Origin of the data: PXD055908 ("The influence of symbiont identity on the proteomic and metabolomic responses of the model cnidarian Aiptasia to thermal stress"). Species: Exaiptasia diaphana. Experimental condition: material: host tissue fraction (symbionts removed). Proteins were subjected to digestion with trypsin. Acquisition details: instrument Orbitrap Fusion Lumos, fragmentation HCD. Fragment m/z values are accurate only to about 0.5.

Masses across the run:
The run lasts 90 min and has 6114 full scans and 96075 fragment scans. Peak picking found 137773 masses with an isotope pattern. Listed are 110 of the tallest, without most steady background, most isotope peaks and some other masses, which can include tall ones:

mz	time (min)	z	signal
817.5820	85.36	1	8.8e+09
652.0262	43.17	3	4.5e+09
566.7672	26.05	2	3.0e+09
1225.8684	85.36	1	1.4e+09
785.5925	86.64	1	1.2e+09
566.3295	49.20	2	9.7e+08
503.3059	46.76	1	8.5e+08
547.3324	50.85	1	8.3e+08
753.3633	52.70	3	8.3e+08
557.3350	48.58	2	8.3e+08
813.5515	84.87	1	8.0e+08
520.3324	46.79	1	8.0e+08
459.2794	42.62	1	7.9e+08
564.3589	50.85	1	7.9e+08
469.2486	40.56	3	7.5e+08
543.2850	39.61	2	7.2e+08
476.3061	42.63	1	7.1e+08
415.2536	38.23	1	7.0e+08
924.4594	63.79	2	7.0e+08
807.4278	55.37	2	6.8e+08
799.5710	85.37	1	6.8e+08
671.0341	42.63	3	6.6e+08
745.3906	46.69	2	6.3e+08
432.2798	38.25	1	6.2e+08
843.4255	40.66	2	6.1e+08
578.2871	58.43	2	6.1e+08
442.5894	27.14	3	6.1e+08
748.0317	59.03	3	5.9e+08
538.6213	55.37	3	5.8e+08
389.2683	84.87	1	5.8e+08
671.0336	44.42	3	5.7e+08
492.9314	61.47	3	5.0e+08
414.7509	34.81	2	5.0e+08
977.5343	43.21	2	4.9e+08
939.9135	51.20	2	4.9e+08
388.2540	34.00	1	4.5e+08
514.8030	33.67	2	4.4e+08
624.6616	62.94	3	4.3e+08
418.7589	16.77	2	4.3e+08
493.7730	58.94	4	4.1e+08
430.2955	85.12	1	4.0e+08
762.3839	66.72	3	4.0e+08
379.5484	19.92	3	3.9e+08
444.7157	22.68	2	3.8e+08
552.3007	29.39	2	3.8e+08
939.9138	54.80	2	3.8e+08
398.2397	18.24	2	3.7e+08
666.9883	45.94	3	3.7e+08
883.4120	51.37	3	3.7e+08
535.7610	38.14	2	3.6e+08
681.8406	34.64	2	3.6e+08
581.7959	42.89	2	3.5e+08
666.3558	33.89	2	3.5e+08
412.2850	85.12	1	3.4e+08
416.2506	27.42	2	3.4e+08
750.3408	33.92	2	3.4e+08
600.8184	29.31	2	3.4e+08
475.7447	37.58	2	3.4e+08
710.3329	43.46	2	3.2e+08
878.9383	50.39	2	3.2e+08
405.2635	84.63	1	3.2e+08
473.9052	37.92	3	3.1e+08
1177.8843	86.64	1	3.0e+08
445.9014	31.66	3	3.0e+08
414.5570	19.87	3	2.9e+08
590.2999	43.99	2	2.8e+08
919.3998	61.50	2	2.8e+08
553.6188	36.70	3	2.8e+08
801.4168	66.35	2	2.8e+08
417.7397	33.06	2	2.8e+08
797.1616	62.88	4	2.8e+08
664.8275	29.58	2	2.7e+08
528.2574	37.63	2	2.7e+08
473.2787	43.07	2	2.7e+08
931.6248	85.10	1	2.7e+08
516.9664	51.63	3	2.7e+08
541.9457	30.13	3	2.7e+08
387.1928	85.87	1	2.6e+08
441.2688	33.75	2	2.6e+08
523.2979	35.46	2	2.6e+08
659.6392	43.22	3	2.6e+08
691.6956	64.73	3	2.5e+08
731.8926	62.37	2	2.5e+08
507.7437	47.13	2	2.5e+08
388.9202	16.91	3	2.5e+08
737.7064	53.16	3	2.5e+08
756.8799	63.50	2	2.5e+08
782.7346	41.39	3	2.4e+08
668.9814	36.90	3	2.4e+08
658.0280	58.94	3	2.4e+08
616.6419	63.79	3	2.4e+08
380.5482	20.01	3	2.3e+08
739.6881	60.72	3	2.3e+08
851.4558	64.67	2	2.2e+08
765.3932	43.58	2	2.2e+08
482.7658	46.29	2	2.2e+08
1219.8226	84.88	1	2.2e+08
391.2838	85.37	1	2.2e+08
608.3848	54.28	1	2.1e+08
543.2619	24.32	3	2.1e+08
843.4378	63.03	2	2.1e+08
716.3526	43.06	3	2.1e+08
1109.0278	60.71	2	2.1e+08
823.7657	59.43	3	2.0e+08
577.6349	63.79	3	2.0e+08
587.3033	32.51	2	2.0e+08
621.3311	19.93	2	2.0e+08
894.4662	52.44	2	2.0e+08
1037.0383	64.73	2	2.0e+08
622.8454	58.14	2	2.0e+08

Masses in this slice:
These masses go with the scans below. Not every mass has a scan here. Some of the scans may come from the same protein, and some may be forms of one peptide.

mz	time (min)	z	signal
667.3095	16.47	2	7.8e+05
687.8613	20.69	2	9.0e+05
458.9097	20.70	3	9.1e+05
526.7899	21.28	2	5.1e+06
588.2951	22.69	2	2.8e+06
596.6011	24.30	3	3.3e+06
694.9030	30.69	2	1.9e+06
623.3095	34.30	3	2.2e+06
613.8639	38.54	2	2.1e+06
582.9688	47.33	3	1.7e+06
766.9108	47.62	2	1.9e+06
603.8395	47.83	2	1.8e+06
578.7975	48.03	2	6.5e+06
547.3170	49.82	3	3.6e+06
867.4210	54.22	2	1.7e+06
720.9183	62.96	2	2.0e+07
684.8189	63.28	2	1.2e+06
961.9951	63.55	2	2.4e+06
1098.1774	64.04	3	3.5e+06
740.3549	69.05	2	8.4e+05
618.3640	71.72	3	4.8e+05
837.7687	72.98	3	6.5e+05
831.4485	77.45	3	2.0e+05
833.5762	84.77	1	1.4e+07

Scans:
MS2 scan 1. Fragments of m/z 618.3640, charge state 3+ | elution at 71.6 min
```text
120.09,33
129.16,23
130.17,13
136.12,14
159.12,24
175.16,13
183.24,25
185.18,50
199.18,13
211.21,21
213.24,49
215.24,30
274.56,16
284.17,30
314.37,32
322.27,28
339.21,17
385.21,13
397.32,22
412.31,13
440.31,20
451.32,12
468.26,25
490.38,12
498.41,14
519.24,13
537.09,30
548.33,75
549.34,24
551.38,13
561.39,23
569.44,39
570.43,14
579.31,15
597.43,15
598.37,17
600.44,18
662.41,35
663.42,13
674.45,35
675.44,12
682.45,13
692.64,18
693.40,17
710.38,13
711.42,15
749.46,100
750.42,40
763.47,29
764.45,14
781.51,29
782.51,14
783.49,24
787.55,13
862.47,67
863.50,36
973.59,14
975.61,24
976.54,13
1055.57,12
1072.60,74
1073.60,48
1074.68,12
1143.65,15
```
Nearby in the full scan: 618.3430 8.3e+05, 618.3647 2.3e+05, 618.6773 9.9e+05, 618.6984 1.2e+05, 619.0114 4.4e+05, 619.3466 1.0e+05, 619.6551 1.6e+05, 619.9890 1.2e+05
Candidates:
1. EIILKGPEWILAEITK, 99%
Protein: NADH dehydrogenase [ubiquinone] flavoprotein 1, mitochondrial (A0A913WYR8)
Fragment annotation:
129.16  y1-H2O
159.12  imm. W
215.24  a2
451.32  b4-H2O
490.38  y4
561.39  y5
579.31  b5-H2O
597.43  b5
600.44  y10++
674.45  y6
675.44  y6 13C
682.45  b12++
749.46  y13++
787.55  y7
862.47  y15++
973.59  y8

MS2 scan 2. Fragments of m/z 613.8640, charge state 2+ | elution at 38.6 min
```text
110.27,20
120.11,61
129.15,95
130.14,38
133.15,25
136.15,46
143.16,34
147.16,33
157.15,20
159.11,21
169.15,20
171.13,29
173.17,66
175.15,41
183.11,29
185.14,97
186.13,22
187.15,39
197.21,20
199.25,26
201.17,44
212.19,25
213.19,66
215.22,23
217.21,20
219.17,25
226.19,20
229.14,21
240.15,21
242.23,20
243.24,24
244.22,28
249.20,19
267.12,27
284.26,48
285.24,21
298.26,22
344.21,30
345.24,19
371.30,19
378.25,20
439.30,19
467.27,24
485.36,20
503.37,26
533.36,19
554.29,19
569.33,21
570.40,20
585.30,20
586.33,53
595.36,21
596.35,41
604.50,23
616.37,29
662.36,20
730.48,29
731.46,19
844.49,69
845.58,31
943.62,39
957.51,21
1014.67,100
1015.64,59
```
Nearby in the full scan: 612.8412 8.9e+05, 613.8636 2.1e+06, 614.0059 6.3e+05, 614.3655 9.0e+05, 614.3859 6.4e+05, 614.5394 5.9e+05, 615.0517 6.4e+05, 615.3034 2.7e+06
Candidates:
1. IVAVNNINLTR, 99%
Protein: PDZ domain-containing protein (A0A913X4Y3)
Fragment annotation:
157.15  y1-H2O
175.15  y1
185.14  a2
213.19  b2
284.26  b3
371.30  y3-H2O
485.36  y4-H2O
503.37  y4
616.37  y5
730.48  y6
844.49  y7
845.58  y7 13C
943.62  y8
1014.67  y9
1015.64  y9 13C

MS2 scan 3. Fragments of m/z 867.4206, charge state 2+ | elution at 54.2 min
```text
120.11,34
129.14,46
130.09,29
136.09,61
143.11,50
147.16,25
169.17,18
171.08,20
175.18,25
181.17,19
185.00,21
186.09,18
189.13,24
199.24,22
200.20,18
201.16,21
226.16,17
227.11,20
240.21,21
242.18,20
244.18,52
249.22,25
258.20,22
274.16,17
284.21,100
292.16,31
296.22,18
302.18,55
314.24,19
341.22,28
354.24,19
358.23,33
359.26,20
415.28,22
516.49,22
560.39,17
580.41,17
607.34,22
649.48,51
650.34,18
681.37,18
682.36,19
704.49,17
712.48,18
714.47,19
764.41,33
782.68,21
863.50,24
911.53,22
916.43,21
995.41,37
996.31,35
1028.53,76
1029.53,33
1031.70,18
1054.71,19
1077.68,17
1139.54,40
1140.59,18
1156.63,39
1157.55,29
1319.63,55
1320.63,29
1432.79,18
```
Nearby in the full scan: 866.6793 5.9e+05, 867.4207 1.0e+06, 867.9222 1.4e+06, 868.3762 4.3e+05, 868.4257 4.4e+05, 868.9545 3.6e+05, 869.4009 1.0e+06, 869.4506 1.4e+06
Candidates:
1. TSILYQYTDGSFNPK, 99%
Protein: small monomeric GTPase (A0A913X580)
Fragment annotation:
120.11  imm. F
129.14  y1-H2O
136.09  imm. Y
147.16  y1
171.08  b2-H2O
189.13  b2
226.16  y2-H2O
227.11  y2-NH3
244.18  y2
274.16  a3
284.21  b3-H2O
302.18  b3
341.22  y3-NH3
358.23  y3
415.28  b4
560.39  b5-H2O
649.48  y6
650.34  y6 13C
764.41  y7
1028.53  y9
1029.53  y9 13C
1139.54  y10-NH3
1140.59  y10-NH3 13C
1156.63  y10
1157.55  y10 13C
1319.63  y11
1320.63  y11 13C
1432.79  y12

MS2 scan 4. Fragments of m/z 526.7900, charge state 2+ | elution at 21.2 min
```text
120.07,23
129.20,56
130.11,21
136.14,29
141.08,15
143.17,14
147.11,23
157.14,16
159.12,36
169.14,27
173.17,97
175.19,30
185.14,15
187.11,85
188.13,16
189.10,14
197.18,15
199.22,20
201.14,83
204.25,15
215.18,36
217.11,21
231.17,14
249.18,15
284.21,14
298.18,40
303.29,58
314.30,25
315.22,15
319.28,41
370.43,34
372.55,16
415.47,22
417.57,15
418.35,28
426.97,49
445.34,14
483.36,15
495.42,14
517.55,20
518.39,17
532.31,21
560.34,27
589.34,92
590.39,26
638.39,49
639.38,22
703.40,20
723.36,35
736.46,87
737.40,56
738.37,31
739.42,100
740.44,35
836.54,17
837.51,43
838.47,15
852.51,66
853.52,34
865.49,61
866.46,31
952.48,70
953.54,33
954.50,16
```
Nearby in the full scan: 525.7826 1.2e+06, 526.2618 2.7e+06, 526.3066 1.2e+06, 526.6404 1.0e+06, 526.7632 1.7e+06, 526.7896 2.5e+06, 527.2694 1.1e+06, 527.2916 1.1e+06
Candidates:
1. SLLTGYDKR, 99%
Protein: Gamma-aminobutyric acid receptor subunit beta (A0A913XMY4)
Fragment annotation:
136.14  imm. Y
157.14  y1-H2O
173.17  a2
175.19  y1
201.14  b2
303.29  y2
314.30  b3
370.43  y6++
418.35  y3
426.97  y7++
483.36  y8++
638.39  y5
639.38  y5 13C
739.42  y6
740.44  y6 13C
852.51  y7
853.52  y7 13C

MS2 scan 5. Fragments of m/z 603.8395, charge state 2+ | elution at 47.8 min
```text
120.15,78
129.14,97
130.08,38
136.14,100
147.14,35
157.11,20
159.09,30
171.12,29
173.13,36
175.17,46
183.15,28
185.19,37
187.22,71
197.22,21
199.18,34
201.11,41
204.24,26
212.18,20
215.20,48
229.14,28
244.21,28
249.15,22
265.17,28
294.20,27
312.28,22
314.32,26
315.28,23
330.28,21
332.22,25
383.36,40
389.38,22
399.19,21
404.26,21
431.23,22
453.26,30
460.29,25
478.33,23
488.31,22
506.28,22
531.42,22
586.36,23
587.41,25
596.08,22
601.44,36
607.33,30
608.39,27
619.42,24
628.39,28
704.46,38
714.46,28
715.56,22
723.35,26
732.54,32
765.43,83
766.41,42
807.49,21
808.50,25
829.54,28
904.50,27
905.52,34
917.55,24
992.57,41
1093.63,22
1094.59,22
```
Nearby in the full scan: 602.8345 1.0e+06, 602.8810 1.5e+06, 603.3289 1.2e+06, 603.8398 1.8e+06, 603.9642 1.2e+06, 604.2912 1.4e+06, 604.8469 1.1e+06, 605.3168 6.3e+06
Candidates:
1. ITYDLGLVQGK, 99%
Protein: Ion transport domain-containing protein (A0A913X376)
Fragment annotation:
129.14  y1-H2O
136.14  imm. Y
147.14  y1
187.22  a2
197.22  b2-H2O
204.24  y2
215.20  b2
332.22  y3
431.23  y4
601.44  y6
714.46  y7
829.54  y8
992.57  y9
1093.63  y10

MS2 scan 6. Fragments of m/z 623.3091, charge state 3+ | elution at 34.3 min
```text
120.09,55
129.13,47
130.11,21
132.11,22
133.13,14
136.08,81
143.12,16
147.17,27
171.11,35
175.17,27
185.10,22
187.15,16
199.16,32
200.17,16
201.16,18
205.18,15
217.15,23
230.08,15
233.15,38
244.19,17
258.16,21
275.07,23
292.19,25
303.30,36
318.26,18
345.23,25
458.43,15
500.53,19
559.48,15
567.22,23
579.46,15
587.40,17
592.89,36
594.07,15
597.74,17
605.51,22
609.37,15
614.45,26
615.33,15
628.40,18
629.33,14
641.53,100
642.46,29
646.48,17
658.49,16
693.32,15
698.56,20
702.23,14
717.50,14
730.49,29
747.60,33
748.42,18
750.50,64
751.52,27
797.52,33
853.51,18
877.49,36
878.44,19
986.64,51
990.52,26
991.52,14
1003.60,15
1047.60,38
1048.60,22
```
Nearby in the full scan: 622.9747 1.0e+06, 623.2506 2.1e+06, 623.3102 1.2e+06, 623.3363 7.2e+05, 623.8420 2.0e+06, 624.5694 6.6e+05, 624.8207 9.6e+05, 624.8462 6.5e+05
Candidates: unknown

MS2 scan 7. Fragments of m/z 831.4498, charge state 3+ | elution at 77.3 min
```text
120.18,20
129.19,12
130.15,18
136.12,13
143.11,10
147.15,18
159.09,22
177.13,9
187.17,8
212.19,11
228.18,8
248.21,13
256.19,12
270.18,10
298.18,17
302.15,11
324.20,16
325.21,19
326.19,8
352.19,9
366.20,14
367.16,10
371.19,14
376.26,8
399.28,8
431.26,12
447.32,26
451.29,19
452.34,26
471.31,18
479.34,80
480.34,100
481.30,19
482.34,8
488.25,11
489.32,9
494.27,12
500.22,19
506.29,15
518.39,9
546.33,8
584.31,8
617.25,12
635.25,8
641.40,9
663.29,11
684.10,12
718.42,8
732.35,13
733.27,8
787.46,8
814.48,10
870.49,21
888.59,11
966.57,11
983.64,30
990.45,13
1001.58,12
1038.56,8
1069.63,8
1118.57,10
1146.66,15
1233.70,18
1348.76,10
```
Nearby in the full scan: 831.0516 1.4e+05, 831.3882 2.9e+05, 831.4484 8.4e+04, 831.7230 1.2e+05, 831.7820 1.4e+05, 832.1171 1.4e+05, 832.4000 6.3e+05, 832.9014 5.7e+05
Candidates:
1. ADFIRWPIFSLLDTEVLDTIK, 40%
Protein: BTB domain-containing protein (A0A913X5F5), if the peptide is right
Fragment annotation:
120.18  imm. F
129.19  y1-H2O
130.15  y1-NH3
147.15  y1
159.09  imm. W
187.17  b2
302.15  b5++
447.32  b4
500.22  b8++
617.25  b10++
1146.66  b9 or y10
1233.70  b10

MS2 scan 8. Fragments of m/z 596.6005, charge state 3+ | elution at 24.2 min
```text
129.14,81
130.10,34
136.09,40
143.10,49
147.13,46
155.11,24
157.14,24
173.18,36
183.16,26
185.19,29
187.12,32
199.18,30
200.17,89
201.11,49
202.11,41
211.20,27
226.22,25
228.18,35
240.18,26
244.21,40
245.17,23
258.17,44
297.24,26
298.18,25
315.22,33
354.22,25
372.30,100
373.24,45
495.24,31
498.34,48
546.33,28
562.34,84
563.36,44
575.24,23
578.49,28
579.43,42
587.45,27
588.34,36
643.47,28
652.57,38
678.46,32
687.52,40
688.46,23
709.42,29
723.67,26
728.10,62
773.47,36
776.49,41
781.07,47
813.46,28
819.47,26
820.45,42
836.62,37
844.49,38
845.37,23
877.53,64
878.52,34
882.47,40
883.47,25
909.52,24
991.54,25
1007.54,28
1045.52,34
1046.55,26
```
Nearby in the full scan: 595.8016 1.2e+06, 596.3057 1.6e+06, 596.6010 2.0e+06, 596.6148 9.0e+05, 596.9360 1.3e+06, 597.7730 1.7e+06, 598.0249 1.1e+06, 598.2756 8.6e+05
Candidates:
1. VQDAAEEYGFNKEC[+57.0215]K, 99%
Protein: Uncharacterized protein (A0A913XRN7)
Fragment annotation:
129.14  y1-H2O
136.09  imm. Y
147.13  y1
200.17  a2
211.20  b2-NH3
228.18  b2
315.22  a3
372.30  b7++
546.33  y4-H2O
643.47  y10-H2O++
652.57  y10++
678.46  y5
723.67  y12++
781.07  y13++
882.47  y7
883.47  y7 13C
1045.52  y8
1046.55  y8 13C

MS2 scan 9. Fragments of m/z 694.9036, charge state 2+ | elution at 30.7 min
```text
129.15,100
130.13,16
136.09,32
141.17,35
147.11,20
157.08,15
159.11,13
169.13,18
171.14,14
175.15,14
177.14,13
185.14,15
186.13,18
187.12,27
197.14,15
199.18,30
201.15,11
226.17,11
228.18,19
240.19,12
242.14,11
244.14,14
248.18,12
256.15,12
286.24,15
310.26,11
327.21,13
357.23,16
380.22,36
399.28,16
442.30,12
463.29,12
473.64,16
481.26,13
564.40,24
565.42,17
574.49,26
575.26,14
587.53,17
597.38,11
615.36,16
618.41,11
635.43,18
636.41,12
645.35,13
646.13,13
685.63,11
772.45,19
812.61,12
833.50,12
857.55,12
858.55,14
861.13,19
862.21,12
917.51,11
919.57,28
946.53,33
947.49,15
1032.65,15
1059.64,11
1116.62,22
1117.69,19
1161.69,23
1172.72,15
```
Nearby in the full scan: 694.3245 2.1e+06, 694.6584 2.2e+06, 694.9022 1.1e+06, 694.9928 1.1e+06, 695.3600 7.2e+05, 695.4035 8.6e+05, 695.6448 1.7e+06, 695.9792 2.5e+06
Candidates:
1. VKEITEAASIVTK, 90%
Protein: trans-L-3-hydroxyproline dehydratase (A0A913YAY7)
Fragment annotation:
129.15  y1-H2O
147.11  y1
228.18  b2
248.18  y2
357.23  b3
442.30  a4 or y4-H2O
618.41  y6
645.35  y12++
919.57  y9
1032.65  y10
1161.69  y11

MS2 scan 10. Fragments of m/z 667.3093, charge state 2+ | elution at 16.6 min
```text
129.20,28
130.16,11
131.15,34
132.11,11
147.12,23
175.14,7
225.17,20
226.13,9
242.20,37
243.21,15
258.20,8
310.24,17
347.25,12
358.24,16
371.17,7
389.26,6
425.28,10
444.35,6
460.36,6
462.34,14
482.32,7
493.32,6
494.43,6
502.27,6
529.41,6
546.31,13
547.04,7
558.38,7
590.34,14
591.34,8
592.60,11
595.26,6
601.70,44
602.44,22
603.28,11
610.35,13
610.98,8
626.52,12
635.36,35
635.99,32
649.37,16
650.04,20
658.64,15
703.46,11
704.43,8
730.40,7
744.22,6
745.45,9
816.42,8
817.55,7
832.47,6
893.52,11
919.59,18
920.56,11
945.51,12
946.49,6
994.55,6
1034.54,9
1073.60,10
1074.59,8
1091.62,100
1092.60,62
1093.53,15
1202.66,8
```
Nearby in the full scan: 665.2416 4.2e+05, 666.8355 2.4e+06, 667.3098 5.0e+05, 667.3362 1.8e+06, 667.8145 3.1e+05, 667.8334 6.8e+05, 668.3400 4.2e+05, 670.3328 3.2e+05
Candidates:
1. NQPTYGDNPTAR, 99%
Protein: Uncharacterized protein (A0A913XPA7)
Fragment annotation:
175.14  y1
225.17  b2-H2O
347.25  y3
444.35  y4
546.31  y10++
558.38  y5
610.35  y11++
658.64  precursor-H2O++
730.40  y7
893.52  y8
994.55  y9
1073.60  y10-H2O
1074.59  y10-H2O 13C
1091.62  y10
1092.60  y10 13C

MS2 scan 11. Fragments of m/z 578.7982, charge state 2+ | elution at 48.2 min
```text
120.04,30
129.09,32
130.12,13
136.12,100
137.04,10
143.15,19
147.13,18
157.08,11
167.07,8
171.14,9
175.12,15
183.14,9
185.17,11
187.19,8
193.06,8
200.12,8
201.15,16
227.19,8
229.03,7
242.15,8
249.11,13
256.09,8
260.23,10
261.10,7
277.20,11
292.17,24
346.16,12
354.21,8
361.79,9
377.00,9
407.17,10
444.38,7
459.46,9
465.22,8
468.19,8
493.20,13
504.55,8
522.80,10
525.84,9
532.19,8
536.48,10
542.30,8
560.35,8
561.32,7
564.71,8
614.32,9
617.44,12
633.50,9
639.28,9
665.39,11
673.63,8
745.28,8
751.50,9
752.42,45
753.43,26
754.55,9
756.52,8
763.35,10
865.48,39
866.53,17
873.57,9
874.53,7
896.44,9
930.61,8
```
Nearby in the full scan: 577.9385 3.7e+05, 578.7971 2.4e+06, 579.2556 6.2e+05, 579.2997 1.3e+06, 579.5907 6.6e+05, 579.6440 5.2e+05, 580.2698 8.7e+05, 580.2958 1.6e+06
Candidates:
1. AGYLSEEFLK, 99%
Protein: Uncharacterized protein (A0A913XRN7)
Fragment annotation:
120.04  imm. F
129.09  b2
136.12  imm. Y
147.13  y1
242.15  y2-H2O
260.23  y2
292.17  b3
377.00  y6++
407.17  y3
536.48  y4
665.39  y5
752.42  y6
753.43  y6 13C
865.48  y7
866.53  y7 13C

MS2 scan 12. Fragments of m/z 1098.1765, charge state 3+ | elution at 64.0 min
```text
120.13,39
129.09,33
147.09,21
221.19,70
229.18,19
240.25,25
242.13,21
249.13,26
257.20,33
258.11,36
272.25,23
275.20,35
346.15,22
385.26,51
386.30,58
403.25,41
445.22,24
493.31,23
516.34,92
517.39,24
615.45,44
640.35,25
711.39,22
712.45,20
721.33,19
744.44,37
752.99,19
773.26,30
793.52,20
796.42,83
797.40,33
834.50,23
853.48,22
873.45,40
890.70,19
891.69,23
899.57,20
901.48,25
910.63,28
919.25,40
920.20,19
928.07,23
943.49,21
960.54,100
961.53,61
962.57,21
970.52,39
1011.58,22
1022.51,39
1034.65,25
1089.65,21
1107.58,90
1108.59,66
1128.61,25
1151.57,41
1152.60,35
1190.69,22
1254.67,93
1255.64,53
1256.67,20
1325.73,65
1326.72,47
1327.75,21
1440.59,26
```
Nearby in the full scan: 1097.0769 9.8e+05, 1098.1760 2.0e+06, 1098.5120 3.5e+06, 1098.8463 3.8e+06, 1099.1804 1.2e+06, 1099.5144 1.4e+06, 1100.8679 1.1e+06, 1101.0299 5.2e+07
Candidates:
1. TFNNYRPEEC[+57.0215]EQQTGLAFFSEEVLQQK, 99%
Protein: Uncharacterized protein (A0A913XRN7)
Fragment annotation:
120.13  imm. F
129.09  y1-H2O
147.09  y1
221.19  a2
249.13  b2
257.20  y2-H2O
275.20  y2
346.15  b3-NH3
385.26  y3-H2O
403.25  y3
516.34  y4
517.39  y4 13C
615.45  y5
640.35  b5
744.44  y6
796.42  b6
797.40  b6 13C
873.45  y7
899.57  b14++
928.07  b15++
943.49  y8-NH3
960.54  y8
961.53  y8 13C
1022.51  b8
1089.65  y9-H2O
1107.58  y9
1108.59  y9 13C
1151.57  b9
1152.60  b9 13C
1254.67  y10
1255.64  y10 13C
1325.73  y11
1326.72  y11 13C
1440.59  b11

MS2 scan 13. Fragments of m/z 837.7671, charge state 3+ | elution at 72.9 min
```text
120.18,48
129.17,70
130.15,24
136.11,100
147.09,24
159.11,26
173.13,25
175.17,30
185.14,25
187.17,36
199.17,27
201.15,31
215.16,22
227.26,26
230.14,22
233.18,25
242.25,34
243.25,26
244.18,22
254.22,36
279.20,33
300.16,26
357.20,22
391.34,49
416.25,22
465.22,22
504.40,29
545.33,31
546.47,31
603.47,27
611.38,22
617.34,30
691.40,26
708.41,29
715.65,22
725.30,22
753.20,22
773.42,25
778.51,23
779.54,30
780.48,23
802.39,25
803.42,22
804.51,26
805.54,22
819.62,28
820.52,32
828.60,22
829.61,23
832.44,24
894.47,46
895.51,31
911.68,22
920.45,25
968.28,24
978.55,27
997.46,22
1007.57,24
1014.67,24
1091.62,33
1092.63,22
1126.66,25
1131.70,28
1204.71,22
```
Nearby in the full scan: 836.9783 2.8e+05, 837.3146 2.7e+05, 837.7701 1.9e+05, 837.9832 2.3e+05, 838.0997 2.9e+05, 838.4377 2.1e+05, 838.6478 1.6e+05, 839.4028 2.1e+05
Candidates: no reliable match

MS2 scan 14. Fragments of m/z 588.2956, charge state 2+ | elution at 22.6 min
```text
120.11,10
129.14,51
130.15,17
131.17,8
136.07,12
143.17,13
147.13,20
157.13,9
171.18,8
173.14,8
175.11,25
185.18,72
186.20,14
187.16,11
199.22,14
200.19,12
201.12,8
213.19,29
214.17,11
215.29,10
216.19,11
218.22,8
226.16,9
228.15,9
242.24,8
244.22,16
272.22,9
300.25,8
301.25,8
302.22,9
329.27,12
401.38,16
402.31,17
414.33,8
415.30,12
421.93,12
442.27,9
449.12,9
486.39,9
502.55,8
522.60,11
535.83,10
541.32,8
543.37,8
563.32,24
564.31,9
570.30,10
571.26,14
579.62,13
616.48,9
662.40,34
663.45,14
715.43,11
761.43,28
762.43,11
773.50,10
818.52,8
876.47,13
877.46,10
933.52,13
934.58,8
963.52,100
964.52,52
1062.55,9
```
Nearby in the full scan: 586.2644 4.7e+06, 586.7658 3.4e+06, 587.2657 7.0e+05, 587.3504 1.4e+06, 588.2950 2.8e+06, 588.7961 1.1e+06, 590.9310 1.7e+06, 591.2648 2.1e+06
Candidates:
1. LVSDVVNNC[+57.0215]R, 99%
Protein: Uncharacterized protein (A0A913XRN7)
Fragment annotation:
157.13  y1-H2O
175.11  y1
185.18  a2
213.19  b2
272.22  a3
300.25  b3
415.30  b4
449.12  y3
486.39  a5
563.32  y4
564.31  y4 13C
579.62  precursor-H2O++
662.40  y5
663.45  y5 13C
761.43  y6
762.43  y6 13C
876.47  y7
963.52  y8
964.52  y8 13C
1062.55  y9

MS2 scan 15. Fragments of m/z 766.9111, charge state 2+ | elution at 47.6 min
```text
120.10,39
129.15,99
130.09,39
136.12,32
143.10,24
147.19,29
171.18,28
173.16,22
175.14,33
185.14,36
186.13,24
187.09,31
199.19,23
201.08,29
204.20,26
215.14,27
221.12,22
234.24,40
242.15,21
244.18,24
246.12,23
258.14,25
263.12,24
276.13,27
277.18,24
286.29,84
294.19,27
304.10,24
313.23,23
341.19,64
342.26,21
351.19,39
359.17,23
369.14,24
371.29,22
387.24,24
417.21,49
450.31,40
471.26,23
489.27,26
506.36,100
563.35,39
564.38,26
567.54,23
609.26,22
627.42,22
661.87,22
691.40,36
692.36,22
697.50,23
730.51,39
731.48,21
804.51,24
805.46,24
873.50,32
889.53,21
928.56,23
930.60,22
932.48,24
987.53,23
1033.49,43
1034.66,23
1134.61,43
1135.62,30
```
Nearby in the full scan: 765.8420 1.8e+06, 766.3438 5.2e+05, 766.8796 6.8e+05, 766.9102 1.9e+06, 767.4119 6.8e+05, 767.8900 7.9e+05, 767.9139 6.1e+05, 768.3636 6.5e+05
Candidates:
1. IGDLTTQLQITDSK, 99%
Protein: Protein phosphatase 1 regulatory subunit 21 (A0A913XJU1)
Fragment annotation:
129.15  y1-H2O
143.10  a2
147.19  y1
171.18  b2
234.24  y2
258.14  a3
286.29  b3
371.29  a4
450.31  y4
563.35  y5
691.40  y6
804.51  y7
932.48  y8
1033.49  y9
1034.66  y9 13C
1134.61  y10
1135.62  y10 13C

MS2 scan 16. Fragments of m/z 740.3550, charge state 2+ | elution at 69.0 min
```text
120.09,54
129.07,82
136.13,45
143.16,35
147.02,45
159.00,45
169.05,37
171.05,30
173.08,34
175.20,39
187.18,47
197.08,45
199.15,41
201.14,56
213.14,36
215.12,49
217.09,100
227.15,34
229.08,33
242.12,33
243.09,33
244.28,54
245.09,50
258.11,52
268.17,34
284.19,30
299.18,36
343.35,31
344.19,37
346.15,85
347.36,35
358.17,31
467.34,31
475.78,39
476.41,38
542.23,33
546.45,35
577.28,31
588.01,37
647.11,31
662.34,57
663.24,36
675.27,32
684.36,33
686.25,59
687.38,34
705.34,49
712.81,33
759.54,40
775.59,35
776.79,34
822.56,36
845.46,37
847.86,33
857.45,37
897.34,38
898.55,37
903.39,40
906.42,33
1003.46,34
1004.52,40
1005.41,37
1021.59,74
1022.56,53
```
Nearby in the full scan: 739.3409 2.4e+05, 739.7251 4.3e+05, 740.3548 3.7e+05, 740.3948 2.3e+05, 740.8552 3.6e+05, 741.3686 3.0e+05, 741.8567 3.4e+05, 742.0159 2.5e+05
Candidates:
1. TDEIDMLWELSK, 98%
Protein: NADH dehydrogenase [ubiquinone] flavoprotein 1, mitochondrial (A0A913WYR8)
Fragment annotation:
129.07  y1-H2O
147.02  y1
159.00  imm. W
217.09  b2
346.15  b3
476.41  y4
662.34  y5
705.34  b6
775.59  y6
906.42  y7
1004.52  b8
1021.59  y8
1022.56  y8 13C

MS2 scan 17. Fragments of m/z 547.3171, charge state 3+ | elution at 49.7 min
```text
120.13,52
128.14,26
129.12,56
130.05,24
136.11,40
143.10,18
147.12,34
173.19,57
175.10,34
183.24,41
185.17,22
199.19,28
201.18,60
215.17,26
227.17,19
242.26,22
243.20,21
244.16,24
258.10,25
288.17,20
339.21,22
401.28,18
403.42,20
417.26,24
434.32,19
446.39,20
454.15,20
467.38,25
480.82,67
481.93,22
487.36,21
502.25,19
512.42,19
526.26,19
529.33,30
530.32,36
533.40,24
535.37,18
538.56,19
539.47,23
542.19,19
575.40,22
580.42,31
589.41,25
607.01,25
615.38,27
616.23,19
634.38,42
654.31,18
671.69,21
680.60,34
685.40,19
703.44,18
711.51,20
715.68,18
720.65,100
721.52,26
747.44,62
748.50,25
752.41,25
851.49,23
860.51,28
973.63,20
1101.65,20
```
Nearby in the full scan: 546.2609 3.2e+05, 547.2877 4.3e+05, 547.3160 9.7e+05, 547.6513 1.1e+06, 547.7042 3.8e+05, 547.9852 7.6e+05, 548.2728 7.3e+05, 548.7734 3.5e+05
Candidates:
1. VTPLQQLILTDRDK, 99%
Protein: Uncharacterized protein (A0A913XPA7)
Fragment annotation:
129.12  y1-H2O
147.12  y1
173.19  a2
201.18  b2
244.16  y2-H2O
401.28  y3-NH3
480.82  y12+++
487.36  y8++
533.40  y4
539.47  b5
615.38  y10++
634.38  y5
720.65  y12++
747.44  y6
748.50  y6 13C
860.51  y7
973.63  y8
1101.65  y9

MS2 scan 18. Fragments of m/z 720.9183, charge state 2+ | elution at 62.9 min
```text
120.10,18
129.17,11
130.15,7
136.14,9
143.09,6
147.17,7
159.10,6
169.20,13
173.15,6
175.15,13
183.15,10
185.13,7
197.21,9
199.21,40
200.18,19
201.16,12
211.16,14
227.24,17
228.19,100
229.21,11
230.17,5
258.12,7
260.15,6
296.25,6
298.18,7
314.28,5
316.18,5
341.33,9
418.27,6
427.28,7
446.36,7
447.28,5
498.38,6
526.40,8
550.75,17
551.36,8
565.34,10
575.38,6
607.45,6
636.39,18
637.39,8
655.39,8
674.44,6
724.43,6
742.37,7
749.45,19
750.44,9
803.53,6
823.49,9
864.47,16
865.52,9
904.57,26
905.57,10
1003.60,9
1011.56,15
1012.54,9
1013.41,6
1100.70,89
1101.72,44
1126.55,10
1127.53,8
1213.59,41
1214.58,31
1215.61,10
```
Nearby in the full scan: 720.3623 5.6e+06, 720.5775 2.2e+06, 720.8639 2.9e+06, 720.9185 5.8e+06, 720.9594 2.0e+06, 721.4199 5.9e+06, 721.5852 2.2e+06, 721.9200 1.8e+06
Candidates:
1. INIPVTEVESVLK, 99%
Protein: Uncharacterized protein (A0A913XRN7)
Fragment annotation:
129.17  y1-H2O
147.17  y1
211.16  b2-NH3
228.19  b2
260.15  y2
341.33  b3 or y3-H2O
446.36  y4
550.75  y10++
575.38  y5
607.45  y11++
674.44  y6
749.45  b7-H2O
803.53  y7
904.57  y8
905.57  y8 13C
1003.60  y9
1100.70  y10
1101.72  y10 13C
1213.59  y11
1214.58  y11 13C

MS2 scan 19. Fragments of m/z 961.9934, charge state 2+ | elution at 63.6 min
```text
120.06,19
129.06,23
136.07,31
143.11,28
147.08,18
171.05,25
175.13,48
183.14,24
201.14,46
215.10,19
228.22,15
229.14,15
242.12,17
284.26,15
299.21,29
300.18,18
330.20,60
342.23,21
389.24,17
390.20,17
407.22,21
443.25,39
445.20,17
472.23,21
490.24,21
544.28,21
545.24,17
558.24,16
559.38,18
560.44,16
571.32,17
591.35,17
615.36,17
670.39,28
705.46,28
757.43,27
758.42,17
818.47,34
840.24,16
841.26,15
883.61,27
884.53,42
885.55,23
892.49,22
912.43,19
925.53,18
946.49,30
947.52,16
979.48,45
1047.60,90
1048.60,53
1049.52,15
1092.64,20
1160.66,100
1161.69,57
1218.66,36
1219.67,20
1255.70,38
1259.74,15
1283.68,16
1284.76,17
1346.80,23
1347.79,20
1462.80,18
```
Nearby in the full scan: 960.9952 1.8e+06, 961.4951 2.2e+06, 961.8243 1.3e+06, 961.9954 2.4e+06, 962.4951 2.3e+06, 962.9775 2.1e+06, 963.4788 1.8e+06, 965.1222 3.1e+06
Candidates:
1. GLQYDSVITQLNTSLDR, 99%
Protein: NADP-dependent oxidoreductase domain-containing protein (A0A913Y5K4)
Fragment annotation:
136.07  imm. Y
143.11  a2
171.05  b2
175.13  y1
299.21  b3
445.20  b4-NH3
472.23  y4-H2O
490.24  y4
559.38  b5-H2O
591.35  y5
705.46  y6
818.47  y7
946.49  y8
947.52  y8 13C
1047.60  y9
1048.60  y9 13C
1160.66  y10
1161.69  y10 13C
1218.66  b11
1219.67  b11 13C
1259.74  y11
1346.80  y12
1347.79  y12 13C

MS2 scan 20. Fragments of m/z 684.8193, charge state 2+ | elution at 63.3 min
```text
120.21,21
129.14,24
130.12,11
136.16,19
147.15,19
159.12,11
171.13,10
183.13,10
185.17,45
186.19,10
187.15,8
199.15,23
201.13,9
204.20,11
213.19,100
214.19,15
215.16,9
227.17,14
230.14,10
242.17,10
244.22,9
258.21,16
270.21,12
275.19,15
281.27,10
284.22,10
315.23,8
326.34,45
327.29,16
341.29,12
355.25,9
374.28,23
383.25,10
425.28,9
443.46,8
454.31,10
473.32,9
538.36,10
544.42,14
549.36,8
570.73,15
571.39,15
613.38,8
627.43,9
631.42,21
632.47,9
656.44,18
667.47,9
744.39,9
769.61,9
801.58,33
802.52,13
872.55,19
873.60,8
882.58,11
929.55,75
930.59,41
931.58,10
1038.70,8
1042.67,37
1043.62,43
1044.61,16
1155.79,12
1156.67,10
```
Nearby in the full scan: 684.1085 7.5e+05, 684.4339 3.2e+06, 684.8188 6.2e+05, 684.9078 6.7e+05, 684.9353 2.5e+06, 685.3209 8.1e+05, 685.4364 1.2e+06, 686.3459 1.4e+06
Candidates:
1. [+42.0106]-ADPGGDYDYLLK, 50%
Protein: small monomeric GTPase (A0A913X580), if the peptide is right
Fragment annotation:
129.14  y1-H2O
136.16  imm. Y
147.15  y1
201.13  a2
242.17  y2-H2O
326.34  b3
355.25  a4 or y3-H2O
383.25  b4
929.55  y7
930.59  y7 13C
1043.62  y9
1044.61  y9 13C

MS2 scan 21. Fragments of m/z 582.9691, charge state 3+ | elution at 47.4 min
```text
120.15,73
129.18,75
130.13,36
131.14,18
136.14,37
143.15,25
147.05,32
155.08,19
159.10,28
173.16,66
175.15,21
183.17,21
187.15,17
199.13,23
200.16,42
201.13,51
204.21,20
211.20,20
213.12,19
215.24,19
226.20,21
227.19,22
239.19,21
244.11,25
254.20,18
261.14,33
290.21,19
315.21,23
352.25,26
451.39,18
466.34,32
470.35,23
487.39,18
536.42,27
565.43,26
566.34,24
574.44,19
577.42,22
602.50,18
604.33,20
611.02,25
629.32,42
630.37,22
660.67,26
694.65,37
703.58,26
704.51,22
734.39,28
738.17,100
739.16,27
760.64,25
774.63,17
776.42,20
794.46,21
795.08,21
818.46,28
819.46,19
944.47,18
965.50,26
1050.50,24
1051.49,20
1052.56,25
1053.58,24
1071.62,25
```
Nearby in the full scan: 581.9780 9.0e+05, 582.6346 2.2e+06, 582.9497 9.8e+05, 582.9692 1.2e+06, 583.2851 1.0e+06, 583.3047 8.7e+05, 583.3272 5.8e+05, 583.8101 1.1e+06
Candidates:
1. ASLSGDEEEVNKLLNK via the M+1 peak, 99%
Protein: Ion transport domain-containing protein (A0A913X376)
Fragment annotation:
129.18  y1-H2O
147.05  y1
159.10  b2
254.20  b3-H2O
261.14  y2
470.35  y4-NH3 or y8-H2O++
487.39  y4
694.65  y12++
734.39  b14-H2O++
738.17  y13++
794.46  y14++

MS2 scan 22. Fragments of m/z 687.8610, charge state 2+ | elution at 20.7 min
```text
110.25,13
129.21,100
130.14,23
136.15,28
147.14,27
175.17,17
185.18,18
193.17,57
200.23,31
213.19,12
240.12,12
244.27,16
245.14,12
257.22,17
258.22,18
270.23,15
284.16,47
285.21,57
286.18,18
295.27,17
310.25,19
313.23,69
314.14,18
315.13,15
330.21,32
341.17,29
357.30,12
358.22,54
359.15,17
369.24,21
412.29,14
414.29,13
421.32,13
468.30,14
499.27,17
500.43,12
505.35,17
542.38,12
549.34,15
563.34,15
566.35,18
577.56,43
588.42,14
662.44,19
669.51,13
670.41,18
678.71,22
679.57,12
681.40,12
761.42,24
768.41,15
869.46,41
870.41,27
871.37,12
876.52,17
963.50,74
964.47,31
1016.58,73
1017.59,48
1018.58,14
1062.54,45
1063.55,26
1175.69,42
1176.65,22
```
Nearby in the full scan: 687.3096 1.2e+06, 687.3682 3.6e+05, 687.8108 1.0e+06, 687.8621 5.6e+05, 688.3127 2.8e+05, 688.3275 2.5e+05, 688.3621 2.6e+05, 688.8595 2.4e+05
Against scan 14, this peptide measures about 199.13 Da heavier. Shared peaks include that scan's y1, y4, y5, y6, y7, y8 and y9. Shifted by that mass: scan 14's b2 to 412.29 (b4 here), b3 to 499.27 (b5 here).
Candidates:
1. AKLVSDVVNNC[+57.0215]R, 99%
Protein: Uncharacterized protein (A0A913XRN7)
Fragment annotation:
175.17  y1
200.23  b2
285.21  a3
295.27  b3-H2O
313.23  b3
357.30  b7++
412.29  b4
499.27  b5
563.34  y4
588.42  y10++
662.44  y5
761.42  y6
876.52  y7
963.50  y8
964.47  y8 13C
1062.54  y9
1063.55  y9 13C
1175.69  y10
1176.65  y10 13C

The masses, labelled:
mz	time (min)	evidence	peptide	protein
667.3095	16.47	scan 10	NQPTYGDNPTAR	Uncharacterized protein (A0A913XPA7)
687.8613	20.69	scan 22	AKLVSDVVNNC[+57.0215]R	Uncharacterized protein (A0A913XRN7)
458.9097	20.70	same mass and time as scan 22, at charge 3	AKLVSDVVNNC[+57.0215]R	Uncharacterized protein (A0A913XRN7)
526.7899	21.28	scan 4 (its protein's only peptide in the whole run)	SLLTGYDKR	Gamma-aminobutyric acid receptor subunit beta (A0A913XMY4) (rests on one peptide)
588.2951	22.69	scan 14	LVSDVVNNC[+57.0215]R	Uncharacterized protein (A0A913XRN7)
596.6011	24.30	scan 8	VQDAAEEYGFNKEC[+57.0215]K	Uncharacterized protein (A0A913XRN7)
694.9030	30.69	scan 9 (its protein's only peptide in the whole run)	VKEITEAASIVTK	trans-L-3-hydroxyproline dehydratase (A0A913YAY7) (rests on one peptide)
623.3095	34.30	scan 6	not assigned	-
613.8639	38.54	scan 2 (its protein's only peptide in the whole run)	IVAVNNINLTR	PDZ domain-containing protein (A0A913X4Y3) (rests on one peptide)
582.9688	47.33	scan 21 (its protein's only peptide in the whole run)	ASLSGDEEEVNKLLNK via the M+1 peak	Ion transport domain-containing protein (A0A913X376) (rests on one peptide)
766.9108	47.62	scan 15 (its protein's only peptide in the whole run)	IGDLTTQLQITDSK	Protein phosphatase 1 regulatory subunit 21 (A0A913XJU1) (rests on one peptide)
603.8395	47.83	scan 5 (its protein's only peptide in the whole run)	ITYDLGLVQGK	Ion transport domain-containing protein (A0A913X376) (rests on one peptide)
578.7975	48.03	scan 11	AGYLSEEFLK	Uncharacterized protein (A0A913XRN7)
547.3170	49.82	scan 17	VTPLQQLILTDRDK	Uncharacterized protein (A0A913XPA7)
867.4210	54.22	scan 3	TSILYQYTDGSFNPK	small monomeric GTPase (A0A913X580)
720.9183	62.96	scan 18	INIPVTEVESVLK	Uncharacterized protein (A0A913XRN7)
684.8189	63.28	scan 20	[+42.0106]-ADPGGDYDYLLK (uncertain)	small monomeric GTPase (A0A913X580), if the peptide is right
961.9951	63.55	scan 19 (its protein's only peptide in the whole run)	GLQYDSVITQLNTSLDR	NADP-dependent oxidoreductase domain-containing protein (A0A913Y5K4) (rests on one peptide)
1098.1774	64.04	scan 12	TFNNYRPEEC[+57.0215]EQQTGLAFFSEEVLQQK	Uncharacterized protein (A0A913XRN7)
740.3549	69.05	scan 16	TDEIDMLWELSK	NADH dehydrogenase [ubiquinone] flavoprotein 1, mitochondrial (A0A913WYR8)
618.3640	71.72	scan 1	EIILKGPEWILAEITK	NADH dehydrogenase [ubiquinone] flavoprotein 1, mitochondrial (A0A913WYR8)
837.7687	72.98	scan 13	not assigned	-
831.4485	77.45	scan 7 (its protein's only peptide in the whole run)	ADFIRWPIFSLLDTEVLDTIK (only a guess)	BTB domain-containing protein (A0A913X5F5), if the peptide is right (rests on one peptide)
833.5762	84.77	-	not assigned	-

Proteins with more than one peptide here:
- Scans 1 and 16: 2 peptides of NADH dehydrogenase [ubiquinone] flavoprotein 1, mitochondrial (A0A913WYR8). These scans cover residues 75-90 and 414-425 of its 473 residues.
- Scans 5 and 21: 2 peptides of Ion transport domain-containing protein (A0A913X376). These scans cover residues 111-126 and 689-699 of its 1139 residues.
- Scans 8, 11, 12, 14, 18 and 22: 6 peptides of Uncharacterized protein (A0A913XRN7). These scans cover residues 144-153, 440-451, 466-507 and 534-546 of its 593 residues.
- Scans 10 and 17: 2 peptides of Uncharacterized protein (A0A913XPA7). These scans cover residues 49-62 and 187-198 of its 494 residues.